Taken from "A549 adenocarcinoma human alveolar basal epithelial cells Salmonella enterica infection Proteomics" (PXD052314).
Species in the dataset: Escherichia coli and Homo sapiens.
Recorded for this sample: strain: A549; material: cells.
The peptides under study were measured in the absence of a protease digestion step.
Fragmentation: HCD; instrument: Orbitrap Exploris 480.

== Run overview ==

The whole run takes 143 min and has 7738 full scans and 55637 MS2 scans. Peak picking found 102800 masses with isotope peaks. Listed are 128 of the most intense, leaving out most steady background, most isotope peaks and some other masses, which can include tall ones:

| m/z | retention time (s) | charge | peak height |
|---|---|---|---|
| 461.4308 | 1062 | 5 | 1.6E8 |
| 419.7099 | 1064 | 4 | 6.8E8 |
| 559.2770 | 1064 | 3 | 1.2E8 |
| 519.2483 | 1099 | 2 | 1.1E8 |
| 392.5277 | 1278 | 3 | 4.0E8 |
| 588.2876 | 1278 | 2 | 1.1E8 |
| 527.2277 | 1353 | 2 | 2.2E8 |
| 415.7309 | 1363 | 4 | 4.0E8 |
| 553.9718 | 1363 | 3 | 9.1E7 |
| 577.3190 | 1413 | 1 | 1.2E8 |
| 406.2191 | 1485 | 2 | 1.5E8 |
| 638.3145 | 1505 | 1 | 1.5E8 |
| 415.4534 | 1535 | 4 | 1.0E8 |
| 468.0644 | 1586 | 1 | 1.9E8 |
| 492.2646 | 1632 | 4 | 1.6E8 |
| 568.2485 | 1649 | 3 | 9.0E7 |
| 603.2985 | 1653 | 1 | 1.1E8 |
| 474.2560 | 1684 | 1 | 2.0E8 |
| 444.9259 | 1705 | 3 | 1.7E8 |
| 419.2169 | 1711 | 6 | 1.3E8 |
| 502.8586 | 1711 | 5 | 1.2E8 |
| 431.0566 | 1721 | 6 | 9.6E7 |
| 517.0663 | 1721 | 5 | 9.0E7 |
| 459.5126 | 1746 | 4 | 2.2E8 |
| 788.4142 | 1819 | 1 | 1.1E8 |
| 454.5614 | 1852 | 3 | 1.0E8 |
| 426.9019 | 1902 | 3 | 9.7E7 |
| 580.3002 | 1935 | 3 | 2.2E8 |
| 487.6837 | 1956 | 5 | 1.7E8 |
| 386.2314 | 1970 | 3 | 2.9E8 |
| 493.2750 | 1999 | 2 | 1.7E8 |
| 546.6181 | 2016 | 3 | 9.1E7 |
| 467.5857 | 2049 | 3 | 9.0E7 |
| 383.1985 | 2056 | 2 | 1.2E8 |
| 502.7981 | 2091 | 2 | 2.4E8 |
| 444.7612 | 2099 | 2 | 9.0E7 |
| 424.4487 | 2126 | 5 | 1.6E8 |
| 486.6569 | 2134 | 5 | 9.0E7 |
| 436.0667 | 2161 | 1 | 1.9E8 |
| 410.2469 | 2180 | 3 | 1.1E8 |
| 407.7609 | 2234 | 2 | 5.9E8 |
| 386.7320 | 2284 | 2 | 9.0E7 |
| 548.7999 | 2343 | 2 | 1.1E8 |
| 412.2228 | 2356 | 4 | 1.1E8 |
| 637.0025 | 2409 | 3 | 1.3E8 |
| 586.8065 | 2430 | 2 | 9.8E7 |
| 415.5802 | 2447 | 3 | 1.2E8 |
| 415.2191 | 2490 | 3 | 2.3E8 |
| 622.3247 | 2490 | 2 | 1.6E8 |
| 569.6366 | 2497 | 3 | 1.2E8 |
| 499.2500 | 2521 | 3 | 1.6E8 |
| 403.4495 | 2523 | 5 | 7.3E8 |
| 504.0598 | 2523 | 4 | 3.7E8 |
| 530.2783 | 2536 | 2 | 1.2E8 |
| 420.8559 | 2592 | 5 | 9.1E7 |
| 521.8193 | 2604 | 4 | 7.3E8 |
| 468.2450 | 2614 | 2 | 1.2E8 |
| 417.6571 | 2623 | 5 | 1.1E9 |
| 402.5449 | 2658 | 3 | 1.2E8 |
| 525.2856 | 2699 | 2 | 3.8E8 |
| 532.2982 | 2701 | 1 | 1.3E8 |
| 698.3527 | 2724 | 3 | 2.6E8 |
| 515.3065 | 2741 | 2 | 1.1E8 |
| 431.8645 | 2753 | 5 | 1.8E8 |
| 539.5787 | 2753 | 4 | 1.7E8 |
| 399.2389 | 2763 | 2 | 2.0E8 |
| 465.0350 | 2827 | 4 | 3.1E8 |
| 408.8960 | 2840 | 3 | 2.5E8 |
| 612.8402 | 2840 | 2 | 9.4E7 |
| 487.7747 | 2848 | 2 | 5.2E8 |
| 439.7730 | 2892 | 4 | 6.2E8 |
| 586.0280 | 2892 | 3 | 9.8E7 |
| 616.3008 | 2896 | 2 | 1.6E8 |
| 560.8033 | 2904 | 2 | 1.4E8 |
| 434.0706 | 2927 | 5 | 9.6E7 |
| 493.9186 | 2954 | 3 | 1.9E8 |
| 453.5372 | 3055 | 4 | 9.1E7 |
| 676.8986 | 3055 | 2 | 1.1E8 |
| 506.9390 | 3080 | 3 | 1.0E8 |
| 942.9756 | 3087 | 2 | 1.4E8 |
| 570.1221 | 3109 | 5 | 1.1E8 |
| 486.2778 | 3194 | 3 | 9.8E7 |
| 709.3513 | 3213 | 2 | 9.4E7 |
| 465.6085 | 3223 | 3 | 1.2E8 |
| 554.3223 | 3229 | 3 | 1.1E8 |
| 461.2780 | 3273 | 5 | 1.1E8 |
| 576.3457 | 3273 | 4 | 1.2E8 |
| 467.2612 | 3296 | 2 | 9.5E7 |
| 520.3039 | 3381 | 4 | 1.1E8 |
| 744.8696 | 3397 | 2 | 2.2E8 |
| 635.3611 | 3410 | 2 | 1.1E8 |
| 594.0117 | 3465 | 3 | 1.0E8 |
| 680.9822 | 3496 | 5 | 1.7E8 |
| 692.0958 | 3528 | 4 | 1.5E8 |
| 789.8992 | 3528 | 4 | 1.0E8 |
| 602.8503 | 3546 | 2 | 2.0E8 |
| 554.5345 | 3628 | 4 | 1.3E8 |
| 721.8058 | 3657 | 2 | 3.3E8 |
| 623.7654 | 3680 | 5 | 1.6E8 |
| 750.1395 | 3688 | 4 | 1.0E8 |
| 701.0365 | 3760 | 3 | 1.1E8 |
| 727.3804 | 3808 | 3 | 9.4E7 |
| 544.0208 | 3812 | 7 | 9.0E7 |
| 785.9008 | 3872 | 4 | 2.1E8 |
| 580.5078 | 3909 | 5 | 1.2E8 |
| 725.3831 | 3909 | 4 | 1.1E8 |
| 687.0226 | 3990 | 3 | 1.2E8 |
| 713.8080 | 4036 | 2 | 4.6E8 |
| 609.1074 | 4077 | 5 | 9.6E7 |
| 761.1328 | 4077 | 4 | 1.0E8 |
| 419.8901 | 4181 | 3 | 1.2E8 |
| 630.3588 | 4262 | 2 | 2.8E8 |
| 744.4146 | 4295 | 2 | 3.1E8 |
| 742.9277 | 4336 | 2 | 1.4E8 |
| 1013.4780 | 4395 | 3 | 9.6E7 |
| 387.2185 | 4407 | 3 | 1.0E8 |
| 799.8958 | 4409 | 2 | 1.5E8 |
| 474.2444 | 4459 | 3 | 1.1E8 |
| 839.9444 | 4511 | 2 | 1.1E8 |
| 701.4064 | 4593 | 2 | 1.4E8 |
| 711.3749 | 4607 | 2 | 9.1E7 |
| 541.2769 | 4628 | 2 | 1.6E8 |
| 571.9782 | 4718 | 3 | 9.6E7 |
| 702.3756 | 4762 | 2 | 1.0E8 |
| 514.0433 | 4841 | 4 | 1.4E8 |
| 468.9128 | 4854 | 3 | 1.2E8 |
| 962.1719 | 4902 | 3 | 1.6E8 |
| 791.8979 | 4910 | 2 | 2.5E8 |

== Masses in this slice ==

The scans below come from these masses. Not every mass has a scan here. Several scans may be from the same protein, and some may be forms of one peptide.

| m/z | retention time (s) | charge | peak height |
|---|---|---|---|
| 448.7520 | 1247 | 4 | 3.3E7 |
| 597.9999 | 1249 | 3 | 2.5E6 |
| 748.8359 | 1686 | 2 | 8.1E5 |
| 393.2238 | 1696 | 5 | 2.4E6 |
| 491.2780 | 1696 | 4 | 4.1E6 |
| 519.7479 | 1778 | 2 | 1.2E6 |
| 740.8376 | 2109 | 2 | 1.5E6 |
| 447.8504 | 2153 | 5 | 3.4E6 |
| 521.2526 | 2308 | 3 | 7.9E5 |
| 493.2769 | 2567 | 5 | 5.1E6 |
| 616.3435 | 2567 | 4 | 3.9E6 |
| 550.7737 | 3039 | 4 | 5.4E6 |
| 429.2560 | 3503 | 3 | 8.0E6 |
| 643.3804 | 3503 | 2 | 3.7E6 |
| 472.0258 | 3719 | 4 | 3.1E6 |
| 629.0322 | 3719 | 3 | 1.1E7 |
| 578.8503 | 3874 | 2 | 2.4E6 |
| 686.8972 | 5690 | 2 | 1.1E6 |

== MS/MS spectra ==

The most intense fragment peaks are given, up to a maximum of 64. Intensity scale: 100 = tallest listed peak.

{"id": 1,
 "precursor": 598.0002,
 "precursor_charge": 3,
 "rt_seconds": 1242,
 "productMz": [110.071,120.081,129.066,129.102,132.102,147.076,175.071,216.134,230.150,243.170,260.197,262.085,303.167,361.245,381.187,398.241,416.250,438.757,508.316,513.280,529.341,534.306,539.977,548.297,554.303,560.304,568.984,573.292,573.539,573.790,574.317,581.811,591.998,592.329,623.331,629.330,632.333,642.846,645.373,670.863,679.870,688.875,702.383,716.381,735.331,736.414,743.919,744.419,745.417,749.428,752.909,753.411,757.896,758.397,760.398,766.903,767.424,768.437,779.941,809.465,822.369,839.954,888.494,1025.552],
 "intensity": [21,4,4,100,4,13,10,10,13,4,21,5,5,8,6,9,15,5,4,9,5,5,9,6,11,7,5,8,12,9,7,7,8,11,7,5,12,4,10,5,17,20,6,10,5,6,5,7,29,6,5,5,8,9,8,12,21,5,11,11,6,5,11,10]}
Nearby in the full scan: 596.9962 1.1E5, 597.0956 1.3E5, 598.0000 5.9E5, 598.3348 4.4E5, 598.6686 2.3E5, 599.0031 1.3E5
Possible peptides:
1. SSKLLTHHKDHFTKL: confident
Annotated peaks:
132.10: y1+
260.20: y2+
361.25: y3+
508.32: y4+
645.37: y5+
760.40: y6+
888.49: y7+
1025.55: y8+
513.28: y8++
581.81: y9++
632.33: y10++
688.88: y11++
745.42: y12++
809.47: y13++
539.98: y13+++
175.07: b2+
303.17: b3+
416.25: b4+
574.32: b10++
642.85: b11++
716.38: b12++
766.90: b13++
243.17: y2-NH3+
573.29: y9-NH3++
623.33: y10-H2O++
679.87: y11-H2O++
736.41: y12-H2O++
398.24: b4-H2O+
749.43: b7-H2O+
757.90: b13-H2O++
758.40: b13-NH3++
147.08: a2+
592.00: prec-H2O+++
592.33: prec-NH3+++
216.13: int. SK
230.15: int. TK
381.19: int. HKD
110.07: imm. H
120.08: imm. F
573.79: y9-NH3++ isotope

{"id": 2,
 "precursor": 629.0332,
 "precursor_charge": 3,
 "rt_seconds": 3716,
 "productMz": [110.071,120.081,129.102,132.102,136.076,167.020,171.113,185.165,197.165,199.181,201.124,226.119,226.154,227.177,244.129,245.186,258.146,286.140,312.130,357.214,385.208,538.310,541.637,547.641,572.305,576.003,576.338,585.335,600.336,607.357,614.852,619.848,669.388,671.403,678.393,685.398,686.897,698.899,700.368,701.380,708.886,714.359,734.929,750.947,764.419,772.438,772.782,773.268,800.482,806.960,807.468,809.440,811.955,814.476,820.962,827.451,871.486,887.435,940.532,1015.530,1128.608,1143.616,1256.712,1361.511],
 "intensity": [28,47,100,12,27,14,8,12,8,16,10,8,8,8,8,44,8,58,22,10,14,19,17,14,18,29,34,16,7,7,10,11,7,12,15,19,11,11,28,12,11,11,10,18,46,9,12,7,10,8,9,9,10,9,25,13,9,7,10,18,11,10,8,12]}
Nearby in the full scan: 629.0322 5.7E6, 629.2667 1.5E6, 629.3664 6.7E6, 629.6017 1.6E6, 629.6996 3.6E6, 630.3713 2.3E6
Possible peptides:
1. GDLVKSTLGPKGMDKILL: confident
Annotated peaks:
132.10: y1+
245.19: y2+
686.90: y13++
750.95: y14++
800.48: y15++
286.14: b3+
385.21: b4+
600.34: b6+
701.38: b7+
814.48: b8+
871.49: b9+
700.37: b14++
764.42: b15++
820.96: b16++
227.18: y2-H2O+
772.44: y7-NH3+
678.39: y13-NH3++
811.96: b16-H2O++
258.15: a3+
357.21: a4+

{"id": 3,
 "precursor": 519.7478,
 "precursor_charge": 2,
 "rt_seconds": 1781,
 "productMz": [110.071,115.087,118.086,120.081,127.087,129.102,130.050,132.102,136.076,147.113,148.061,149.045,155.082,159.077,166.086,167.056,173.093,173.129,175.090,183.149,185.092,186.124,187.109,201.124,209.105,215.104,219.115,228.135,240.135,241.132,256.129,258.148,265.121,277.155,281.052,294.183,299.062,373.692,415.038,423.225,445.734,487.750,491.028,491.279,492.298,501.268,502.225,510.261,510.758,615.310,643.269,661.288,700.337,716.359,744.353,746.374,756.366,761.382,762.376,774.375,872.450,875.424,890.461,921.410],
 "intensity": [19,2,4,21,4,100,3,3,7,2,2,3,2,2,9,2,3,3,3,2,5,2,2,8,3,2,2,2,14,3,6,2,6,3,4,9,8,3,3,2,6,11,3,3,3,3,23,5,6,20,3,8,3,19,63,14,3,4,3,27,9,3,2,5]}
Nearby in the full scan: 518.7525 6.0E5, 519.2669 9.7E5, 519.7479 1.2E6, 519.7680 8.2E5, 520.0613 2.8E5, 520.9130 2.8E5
Possible peptides:
1. SSGRDASLM(ox)V: probable
Annotated peaks:
118.09: y1+
265.12: y2+
661.29: b7+
774.38: b8+
921.41: b9+
201.12: y2-CH4SO+
756.37: b8-H2O+
487.75: prec-CH4SO++

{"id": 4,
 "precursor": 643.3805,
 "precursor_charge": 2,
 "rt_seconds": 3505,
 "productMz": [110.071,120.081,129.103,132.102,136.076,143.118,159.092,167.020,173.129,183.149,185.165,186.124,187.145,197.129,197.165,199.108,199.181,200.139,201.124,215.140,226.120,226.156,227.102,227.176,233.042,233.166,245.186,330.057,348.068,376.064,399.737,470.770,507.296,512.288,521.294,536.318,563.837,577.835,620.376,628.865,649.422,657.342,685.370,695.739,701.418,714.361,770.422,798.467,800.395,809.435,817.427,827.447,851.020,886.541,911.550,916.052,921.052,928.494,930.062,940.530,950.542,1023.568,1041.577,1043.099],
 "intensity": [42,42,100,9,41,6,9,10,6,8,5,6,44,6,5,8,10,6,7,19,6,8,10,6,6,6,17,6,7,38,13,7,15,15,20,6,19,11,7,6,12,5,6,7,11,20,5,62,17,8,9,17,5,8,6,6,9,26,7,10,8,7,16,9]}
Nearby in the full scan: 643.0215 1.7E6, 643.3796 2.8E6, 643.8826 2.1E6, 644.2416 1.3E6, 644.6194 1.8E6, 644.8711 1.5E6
Relative to scan 2, the neutral mass is about 599.33 Da lighter. Shared peaks include scan 2's y1+ and y2+. Moved by the same mass, divided by the ion's charge: that scan's b8+ to 215.14 (b2+ here), b16++ to 521.29 (b10++ here).
Possible peptides:
1. TLGPKGMDKILL: probable
Annotated peaks:
132.10: y1+
245.19: y2+
536.32: y10++
215.14: b2+
685.37: b7+
800.40: b8+
928.49: b9+
1041.58: b10+
521.29: b10++
577.84: b11++
227.18: y2-H2O+
197.13: b2-H2O+
1023.57: b10-H2O+
512.29: b10-H2O++
187.15: a2+
657.34: int. PKGMDK

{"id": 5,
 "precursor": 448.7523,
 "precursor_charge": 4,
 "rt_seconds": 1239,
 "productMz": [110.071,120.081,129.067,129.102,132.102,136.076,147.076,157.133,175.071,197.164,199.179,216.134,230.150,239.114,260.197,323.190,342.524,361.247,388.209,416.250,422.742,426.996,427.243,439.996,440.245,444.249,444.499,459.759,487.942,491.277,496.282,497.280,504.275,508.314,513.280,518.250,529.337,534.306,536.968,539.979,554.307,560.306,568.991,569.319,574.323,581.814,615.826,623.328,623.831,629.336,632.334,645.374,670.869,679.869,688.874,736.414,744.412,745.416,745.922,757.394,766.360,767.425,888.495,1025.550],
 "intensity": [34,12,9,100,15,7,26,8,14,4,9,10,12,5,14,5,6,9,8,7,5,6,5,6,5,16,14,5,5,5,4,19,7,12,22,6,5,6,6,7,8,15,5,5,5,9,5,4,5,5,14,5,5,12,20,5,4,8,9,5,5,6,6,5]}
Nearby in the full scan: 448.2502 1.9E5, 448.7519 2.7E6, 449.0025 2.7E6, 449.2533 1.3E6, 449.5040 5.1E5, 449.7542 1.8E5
The same neutral mass as scan 1, in a different charge state and at about the same time. The peaks in common include that scan's y7+, y8+, y8++, y9++, y10++, y11++, y12++ and y13+++.
Possible peptides:
1. SSKLLTHHKDHFTKL: confident
Annotated peaks:
132.10: y1+
260.20: y2+
361.25: y3+
508.31: y4+
645.37: y5+
323.19: y5++
888.50: y7+
1025.55: y8+
513.28: y8++
342.52: y8+++
581.81: y9++
388.21: y9+++
632.33: y10++
688.87: y11++
745.42: y12++
497.28: y12+++
539.98: y13+++
568.99: y14+++
427.00: y14++++
175.07: b2+
416.25: b4+
529.34: b5+
574.32: b10++
554.31: b14+++
504.28: y8-H2O++
623.33: y10-H2O++
679.87: y11-H2O++
736.41: y12-H2O++
147.08: a2+
444.25: prec-H2O++++
444.50: prec-NH3++++
216.13: int. SK
230.15: int. TK
239.11: int. TH
518.25: int. HHKD
110.07: imm. H
120.08: imm. F
427.24: y14++++ isotope
623.83: y10-H2O++ isotope
745.92: y12++ isotope

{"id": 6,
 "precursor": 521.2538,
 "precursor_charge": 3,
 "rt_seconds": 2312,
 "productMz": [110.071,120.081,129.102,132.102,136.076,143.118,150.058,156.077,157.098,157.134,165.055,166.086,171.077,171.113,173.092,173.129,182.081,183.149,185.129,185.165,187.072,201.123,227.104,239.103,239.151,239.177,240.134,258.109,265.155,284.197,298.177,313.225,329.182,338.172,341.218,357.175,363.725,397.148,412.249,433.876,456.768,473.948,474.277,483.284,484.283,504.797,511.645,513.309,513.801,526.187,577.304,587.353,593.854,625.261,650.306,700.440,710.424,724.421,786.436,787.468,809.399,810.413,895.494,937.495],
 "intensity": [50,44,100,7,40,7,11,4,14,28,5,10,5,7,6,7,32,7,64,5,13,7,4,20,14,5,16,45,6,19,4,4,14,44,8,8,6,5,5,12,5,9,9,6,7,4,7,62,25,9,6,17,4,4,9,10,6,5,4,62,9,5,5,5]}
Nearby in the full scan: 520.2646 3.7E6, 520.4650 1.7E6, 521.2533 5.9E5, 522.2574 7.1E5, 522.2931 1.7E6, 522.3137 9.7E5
Possible peptides:
1. HGSDEVKFRQDLM: probable
Annotated peaks:
150.06: y1+
809.40: y6+
937.50: y7+
397.15: b4+
526.19: b5+
625.26: b6+
650.31: b11++
110.07: imm. H
120.08: imm. F

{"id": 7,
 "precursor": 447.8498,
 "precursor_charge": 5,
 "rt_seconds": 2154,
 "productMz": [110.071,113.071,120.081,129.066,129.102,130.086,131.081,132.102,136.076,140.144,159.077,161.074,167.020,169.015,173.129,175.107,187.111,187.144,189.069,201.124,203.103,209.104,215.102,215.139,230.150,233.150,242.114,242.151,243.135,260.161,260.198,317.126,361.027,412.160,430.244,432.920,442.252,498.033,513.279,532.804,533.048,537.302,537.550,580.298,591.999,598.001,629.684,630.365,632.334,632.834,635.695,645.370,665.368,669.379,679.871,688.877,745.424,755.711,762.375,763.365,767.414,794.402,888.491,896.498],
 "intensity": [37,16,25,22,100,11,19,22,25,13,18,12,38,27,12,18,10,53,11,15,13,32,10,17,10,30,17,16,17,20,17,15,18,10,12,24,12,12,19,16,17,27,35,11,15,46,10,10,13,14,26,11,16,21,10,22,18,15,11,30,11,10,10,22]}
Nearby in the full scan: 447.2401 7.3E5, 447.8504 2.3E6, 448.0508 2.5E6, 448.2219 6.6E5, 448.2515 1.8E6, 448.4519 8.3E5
Compared with scan 5, this peptide measures about 443.23 Da heavier. Recurring here: that scan's y1+, y2+, y5+, y7+, y8++, y10++, y11++ and y12++.
Possible peptides:
1. AGTTLSSKLLTHHKDHFTKL: confident
Annotated peaks:
132.10: y1+
260.20: y2+
645.37: y5+
888.49: y7+
513.28: y8++
632.33: y10++
688.88: y11++
745.42: y12++
896.50: y15++
598.00: y15+++
635.70: y16+++
669.38: y17+++
129.07: b2+
430.24: b9++
679.87: y11-H2O++
665.37: b13-H2O++
110.07: imm. H
120.08: imm. F
632.83: y10++ isotope

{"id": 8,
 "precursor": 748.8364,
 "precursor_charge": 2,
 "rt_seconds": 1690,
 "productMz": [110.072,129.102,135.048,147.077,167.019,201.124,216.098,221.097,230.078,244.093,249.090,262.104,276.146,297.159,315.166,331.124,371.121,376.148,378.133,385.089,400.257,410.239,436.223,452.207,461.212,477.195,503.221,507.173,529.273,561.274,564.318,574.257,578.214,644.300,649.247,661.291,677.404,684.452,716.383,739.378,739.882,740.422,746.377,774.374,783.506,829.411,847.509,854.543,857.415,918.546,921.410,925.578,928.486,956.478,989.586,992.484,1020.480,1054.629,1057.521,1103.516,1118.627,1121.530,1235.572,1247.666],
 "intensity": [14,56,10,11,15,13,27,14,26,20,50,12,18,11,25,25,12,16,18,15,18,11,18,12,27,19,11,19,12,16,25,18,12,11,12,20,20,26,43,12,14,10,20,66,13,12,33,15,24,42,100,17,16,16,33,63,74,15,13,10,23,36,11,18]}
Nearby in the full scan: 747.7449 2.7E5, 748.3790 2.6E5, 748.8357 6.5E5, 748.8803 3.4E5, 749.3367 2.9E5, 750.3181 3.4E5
Against scan 3, this peptide measures about 458.18 Da heavier. Recurring here: that scan's b7+, b8+ and b9+.
Possible peptides:
1. SSGRDASLM(ox)VTNDGA: confident
Annotated peaks:
147.08: y2+
262.10: y3+
376.15: y4+
477.20: y5+
503.22: b5+
574.26: b6+
661.29: b7+
774.37: b8+
921.41: b9+
461.21: b9++
1020.48: b10+
1121.53: b11+
561.27: b11++
1235.57: b12+
244.09: y3-H2O+
857.42: b9-CH4SO+
452.21: b9-H2O++
956.48: b10-CH4SO+
1103.52: b11-H2O+
746.38: a8+
992.48: a10+
297.16: int. VTN-H2O
315.17: int. VTN
331.12: int. TND

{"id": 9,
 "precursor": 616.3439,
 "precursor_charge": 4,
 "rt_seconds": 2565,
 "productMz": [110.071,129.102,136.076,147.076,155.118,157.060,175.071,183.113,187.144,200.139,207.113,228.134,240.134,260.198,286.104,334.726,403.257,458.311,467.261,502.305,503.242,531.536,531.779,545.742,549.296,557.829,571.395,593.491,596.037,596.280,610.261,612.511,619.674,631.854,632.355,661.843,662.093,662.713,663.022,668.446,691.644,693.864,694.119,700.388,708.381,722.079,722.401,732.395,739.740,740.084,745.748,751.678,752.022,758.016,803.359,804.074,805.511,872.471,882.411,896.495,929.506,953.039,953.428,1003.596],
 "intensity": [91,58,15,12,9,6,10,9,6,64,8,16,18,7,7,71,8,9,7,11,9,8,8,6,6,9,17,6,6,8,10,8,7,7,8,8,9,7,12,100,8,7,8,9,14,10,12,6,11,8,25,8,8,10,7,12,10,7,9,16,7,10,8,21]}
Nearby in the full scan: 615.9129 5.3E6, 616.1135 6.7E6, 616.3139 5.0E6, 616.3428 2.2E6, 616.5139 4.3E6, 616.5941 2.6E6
Possible peptides:
1. NIAGTTLSSKLLTHHKDHFTKL: possible
Annotated peaks:
260.20: y2+
896.50: y15++
953.04: y16++
722.08: y19+++
745.75: y20+++
228.13: b2+
200.14: a2+
110.07: imm. H

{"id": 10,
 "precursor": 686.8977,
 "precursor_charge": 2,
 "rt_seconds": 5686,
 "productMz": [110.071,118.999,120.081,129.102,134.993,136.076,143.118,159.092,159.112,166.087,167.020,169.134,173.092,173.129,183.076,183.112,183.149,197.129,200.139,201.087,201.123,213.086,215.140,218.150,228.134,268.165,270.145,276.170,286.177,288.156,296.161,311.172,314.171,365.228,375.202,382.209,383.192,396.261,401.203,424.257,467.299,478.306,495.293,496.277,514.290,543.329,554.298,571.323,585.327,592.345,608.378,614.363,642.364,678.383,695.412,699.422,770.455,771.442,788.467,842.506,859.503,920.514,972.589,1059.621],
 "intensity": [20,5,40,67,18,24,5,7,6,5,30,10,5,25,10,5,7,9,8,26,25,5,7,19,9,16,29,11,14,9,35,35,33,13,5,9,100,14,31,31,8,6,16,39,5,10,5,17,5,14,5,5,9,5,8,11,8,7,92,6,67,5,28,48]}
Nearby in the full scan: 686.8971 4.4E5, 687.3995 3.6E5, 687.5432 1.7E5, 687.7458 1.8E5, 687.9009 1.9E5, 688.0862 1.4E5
Possible peptides:
1. (ac)-ASLSLAPVNIFKA: confident
Annotated peaks:
218.15: y2+
478.31: y4+
592.35: y5+
788.47: y7+
859.50: y8+
972.59: y9+
1059.62: y10+
201.09: b2+
314.17: b3+
401.20: b4+
514.29: b5+
585.33: b6+
200.14: y2-H2O+
201.12: y2-NH3+
771.44: y7-NH3+
183.08: b2-H2O+
296.16: b3-H2O+
383.19: b4-H2O+
496.28: b5-H2O+
173.09: a2+
286.18: a3+
678.38: prec-NH3++
169.13: int. PV-CO
197.13: int. PV
228.13: int. NI
268.17: int. APV
270.15: int. SLS-H2O
276.17: int. FK
288.16: int. SLS
311.17: int. PVN
375.20: int. NIF
382.21: int. APVN
424.26: int. PVNI
571.32: int. PVNIF
699.42: int. PVNIFK
120.08: imm. F

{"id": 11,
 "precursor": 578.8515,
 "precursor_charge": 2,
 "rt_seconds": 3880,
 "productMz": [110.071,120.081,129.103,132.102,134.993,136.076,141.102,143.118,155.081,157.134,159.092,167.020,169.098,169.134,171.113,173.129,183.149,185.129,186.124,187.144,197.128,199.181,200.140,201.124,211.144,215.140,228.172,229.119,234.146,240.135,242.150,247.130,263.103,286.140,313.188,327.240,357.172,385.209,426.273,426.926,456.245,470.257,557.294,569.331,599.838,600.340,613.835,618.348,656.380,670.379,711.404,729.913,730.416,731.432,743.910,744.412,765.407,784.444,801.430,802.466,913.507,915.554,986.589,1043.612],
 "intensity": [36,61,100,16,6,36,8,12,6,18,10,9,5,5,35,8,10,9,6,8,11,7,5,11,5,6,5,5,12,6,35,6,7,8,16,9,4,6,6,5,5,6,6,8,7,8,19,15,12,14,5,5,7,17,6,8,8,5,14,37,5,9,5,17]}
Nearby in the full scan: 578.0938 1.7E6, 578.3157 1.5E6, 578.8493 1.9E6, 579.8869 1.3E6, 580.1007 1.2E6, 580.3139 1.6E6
Possible peptides:
1. IGAIAIGDLVKS: confident
Annotated peaks:
234.15: y2+
618.35: y6+
731.43: y7+
802.47: y8+
915.55: y9+
986.59: y10+
1043.61: y11+
171.11: b2+
242.15: b3+
426.27: b5+
711.40: b8+
600.34: y6-H2O+
143.12: a2+
286.14: int. IGD
313.19: int. GAIA
385.21: int. GDLV

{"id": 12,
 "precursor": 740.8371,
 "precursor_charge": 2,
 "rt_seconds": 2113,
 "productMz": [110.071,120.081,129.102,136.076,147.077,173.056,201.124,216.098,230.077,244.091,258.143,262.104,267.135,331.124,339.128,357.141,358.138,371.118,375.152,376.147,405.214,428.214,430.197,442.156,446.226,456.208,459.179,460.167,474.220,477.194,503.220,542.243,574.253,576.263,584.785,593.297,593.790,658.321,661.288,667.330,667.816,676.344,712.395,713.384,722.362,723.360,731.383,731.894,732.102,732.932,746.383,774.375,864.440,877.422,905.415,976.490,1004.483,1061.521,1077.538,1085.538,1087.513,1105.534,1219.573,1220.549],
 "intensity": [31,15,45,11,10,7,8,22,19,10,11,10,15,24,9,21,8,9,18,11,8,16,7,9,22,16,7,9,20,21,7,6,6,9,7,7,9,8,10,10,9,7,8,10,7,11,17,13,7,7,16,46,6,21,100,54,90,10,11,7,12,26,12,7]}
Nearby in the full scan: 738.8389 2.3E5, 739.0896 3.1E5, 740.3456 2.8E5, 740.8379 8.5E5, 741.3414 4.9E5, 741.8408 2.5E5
Against scan 8, the neutral mass is about 16.00 Da lighter. The peaks in common include scan 8's b5+, b6+, b7+, b8+, y2+, y3+, y4+ and y5+. Shifted by that mass: scan 8's b9+ to 905.42, b10+ to 1004.48, b11+ to 1105.53, b12+ to 1219.57.
Possible peptides:
1. SSGRDASLMVTNDGA: confident
Annotated peaks:
147.08: y2+
262.10: y3+
376.15: y4+
477.19: y5+
576.26: y6+
503.22: b5+
574.25: b6+
661.29: b7+
774.38: b8+
905.42: b9+
1004.48: b10+
1105.53: b11+
1219.57: b12+
244.09: y3-H2O+
358.14: y4-H2O+
459.18: y5-H2O+
460.17: y5-NH3+
1087.51: b11-H2O+
746.38: a8+
877.42: a9+
976.49: a10+
1077.54: a11+
331.12: int. TND
430.20: int. VTND

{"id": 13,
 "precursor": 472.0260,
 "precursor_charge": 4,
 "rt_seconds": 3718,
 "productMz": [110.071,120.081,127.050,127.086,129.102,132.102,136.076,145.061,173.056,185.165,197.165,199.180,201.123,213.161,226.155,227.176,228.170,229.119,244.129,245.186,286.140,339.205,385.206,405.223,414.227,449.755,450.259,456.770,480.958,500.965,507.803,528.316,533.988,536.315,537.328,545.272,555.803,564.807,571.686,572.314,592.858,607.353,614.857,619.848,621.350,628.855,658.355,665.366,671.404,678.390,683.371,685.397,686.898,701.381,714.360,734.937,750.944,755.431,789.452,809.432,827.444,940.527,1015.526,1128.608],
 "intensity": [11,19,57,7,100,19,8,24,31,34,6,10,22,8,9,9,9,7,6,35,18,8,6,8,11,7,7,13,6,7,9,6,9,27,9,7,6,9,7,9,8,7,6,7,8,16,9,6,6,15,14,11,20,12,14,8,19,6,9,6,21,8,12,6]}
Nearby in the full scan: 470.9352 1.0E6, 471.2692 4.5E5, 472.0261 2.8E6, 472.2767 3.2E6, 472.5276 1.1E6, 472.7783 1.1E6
The same neutral mass as scan 2, at another charge and at about the same time. Shared peaks include that scan's b3+, b4+, b7+, y1+, y2+, y13++ and y14++.
Possible peptides:
1. GDLVKSTLGPKGMDKILL: confident
Annotated peaks:
132.10: y1+
245.19: y2+
789.45: y7+
507.80: y9++
536.32: y10++
592.86: y11++
686.90: y13++
750.94: y14++
500.97: y14+++
533.99: y15+++
571.69: y16+++
173.06: b2+
286.14: b3+
385.21: b4+
701.38: b7+
227.18: y2-H2O+
678.39: y13-NH3++
683.37: b7-H2O+
145.06: a2+

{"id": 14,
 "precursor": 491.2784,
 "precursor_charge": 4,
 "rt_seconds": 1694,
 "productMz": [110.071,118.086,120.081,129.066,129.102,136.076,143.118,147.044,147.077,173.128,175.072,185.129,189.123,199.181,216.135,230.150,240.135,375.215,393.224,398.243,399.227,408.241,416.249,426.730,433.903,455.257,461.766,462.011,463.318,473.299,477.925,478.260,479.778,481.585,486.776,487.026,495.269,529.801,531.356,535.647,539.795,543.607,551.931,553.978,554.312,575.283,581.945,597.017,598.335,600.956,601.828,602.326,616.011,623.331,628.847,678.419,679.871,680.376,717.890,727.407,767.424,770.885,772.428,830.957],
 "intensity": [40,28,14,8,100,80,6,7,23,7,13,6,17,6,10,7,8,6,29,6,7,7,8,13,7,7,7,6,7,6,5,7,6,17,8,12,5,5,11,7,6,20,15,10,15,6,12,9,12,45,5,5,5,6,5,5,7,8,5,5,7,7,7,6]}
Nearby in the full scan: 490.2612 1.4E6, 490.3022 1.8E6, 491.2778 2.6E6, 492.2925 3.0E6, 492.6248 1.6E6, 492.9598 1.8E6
Relative to scan 5, the neutral mass is about 170.10 Da heavier. The peaks in common include scan 5's b2+, b4+ and b14+++. Moved by the same mass, divided by the ion's charge: scan 5's y3+ to 531.36 (y5+ here), y4+ to 678.42 (y6+ here), y5++ to 408.24 (y7++ here), y8++ to 598.34 (y10++ here), y8+++ to 399.23 (y10+++ here).
Possible peptides:
1. SSKLLTHHKDHFTKLAV: confident
Annotated peaks:
118.09: y1+
189.12: y2+
531.36: y5+
678.42: y6+
408.24: y7++
529.80: y9++
598.34: y10++
399.23: y10+++
553.98: y14+++
175.07: b2+
416.25: b4+
477.93: b12+++
830.96: b14++
554.31: b14+++
398.24: b4-H2O+
375.22: b7-H2O++
147.08: a2+
486.78: prec-H2O++++
487.03: prec-NH3++++
110.07: imm. H
120.08: imm. F
478.26: b12+++ isotope

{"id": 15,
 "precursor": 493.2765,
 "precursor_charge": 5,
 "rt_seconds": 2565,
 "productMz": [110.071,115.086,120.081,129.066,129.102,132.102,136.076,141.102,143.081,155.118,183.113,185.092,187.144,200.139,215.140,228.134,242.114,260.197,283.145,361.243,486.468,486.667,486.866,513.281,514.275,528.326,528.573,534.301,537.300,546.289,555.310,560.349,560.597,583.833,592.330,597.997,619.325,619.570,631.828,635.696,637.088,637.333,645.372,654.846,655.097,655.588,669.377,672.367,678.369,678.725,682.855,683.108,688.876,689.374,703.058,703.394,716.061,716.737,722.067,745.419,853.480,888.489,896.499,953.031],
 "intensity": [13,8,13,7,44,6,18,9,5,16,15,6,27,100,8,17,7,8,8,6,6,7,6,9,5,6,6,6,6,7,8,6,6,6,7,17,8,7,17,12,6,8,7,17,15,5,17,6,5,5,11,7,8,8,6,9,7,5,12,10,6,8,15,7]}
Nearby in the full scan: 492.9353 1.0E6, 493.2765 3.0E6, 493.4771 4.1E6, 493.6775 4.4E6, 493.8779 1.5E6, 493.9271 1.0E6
Against scan 7, this peptide measures about 227.13 Da heavier. Shared peaks include scan 7's y7+, y8++, y11++, y12++, y15++, y15+++, y16+++ and y17+++.
Possible peptides:
1. NIAGTTLSSKLLTHHKDHFTKL: confident
Annotated peaks:
132.10: y1+
260.20: y2+
361.24: y3+
645.37: y5+
888.49: y7+
513.28: y8++
688.88: y11++
745.42: y12++
896.50: y15++
598.00: y15+++
953.03: y16++
635.70: y16+++
669.38: y17+++
703.06: y18+++
722.07: y19+++
228.13: b2+
200.14: a2+
129.07: int. AG
187.14: int. TL-CO
215.14: int. TL
514.28: int. HFTK
110.07: imm. H
120.08: imm. F
689.37: y11++ isotope
703.39: y18+++ isotope

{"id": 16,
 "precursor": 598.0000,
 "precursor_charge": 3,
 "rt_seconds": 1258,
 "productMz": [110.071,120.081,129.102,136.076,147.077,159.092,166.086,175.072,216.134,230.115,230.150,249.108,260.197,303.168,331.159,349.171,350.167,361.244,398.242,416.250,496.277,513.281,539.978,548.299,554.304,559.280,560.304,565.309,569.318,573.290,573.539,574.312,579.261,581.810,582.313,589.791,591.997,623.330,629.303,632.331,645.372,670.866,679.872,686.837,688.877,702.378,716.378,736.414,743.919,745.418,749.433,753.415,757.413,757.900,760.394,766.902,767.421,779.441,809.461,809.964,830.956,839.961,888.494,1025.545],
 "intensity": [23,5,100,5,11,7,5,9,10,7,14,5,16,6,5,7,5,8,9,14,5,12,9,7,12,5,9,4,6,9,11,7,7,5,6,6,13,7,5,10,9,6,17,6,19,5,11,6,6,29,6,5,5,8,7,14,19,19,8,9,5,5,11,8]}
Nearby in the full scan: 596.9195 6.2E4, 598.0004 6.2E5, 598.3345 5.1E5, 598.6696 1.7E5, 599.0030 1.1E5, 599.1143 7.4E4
The same precursor as scan 1 and at about the same time. The peaks in common include scan 1's y8+, y8++, y9++, y10++, y11++, y12++, y13++ and y13+++.
Possible peptides:
1. SSKLLTHHKDHFTKL: confident
Annotated peaks:
260.20: y2+
361.24: y3+
645.37: y5+
760.39: y6+
888.49: y7+
1025.55: y8+
513.28: y8++
581.81: y9++
632.33: y10++
688.88: y11++
745.42: y12++
809.46: y13++
539.98: y13+++
175.07: b2+
303.17: b3+
416.25: b4+
574.31: b10++
716.38: b12++
766.90: b13++
830.96: b14++
573.29: y9-NH3++
623.33: y10-H2O++
679.87: y11-H2O++
736.41: y12-H2O++
398.24: b4-H2O+
749.43: b7-H2O+
565.31: b10-H2O++
757.90: b13-H2O++
147.08: a2+
592.00: prec-H2O+++
216.13: int. SK
230.15: int. TK
110.07: imm. H
120.08: imm. F
582.31: y9++ isotope
809.96: y13++ isotope

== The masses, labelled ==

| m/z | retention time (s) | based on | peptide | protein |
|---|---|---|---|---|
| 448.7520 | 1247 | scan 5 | SSKLLTHHKDHFTKL | CCT2 |
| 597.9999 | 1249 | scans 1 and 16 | SSKLLTHHKDHFTKL | CCT2 |
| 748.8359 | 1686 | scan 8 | SSGRDASLM(ox)VTNDGA | CCT2 |
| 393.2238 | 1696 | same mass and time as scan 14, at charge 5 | SSKLLTHHKDHFTKLAV | CCT2 |
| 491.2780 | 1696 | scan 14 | SSKLLTHHKDHFTKLAV | CCT2 |
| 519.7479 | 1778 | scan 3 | SSGRDASLM(ox)V | CCT2 |
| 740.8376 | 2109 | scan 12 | SSGRDASLMVTNDGA | CCT2 |
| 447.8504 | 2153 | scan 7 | AGTTLSSKLLTHHKDHFTKL | CCT2 |
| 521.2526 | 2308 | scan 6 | HGSDEVKFRQDLM | CCT2 |
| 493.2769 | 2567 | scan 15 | NIAGTTLSSKLLTHHKDHFTKL | CCT2 |
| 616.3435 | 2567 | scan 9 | NIAGTTLSSKLLTHHKDHFTKL (uncertain) | CCT2, if the peptide is right |
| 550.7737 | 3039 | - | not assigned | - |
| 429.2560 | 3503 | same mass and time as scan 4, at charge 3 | TLGPKGMDKILL | CCT2 |
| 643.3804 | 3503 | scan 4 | TLGPKGMDKILL | CCT2 |
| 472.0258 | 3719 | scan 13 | GDLVKSTLGPKGMDKILL | CCT2 |
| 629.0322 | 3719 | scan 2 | GDLVKSTLGPKGMDKILL | CCT2 |
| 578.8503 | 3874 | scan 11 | IGAIAIGDLVKS | CCT2 |
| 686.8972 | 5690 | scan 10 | (ac)-ASLSLAPVNIFKA | CCT2 |

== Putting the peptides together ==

- Scans 1, 2, 3, 4, 5, 6, 7, 8, 10, 11, 12, 13, 14, 15 and 16: 11 peptides of T-complex protein 1 subunit beta (CCT2, P78371). These scans cover residues 2-14, 30-68 and 148-184 of its 535 residues. Scan 9 may belong here too.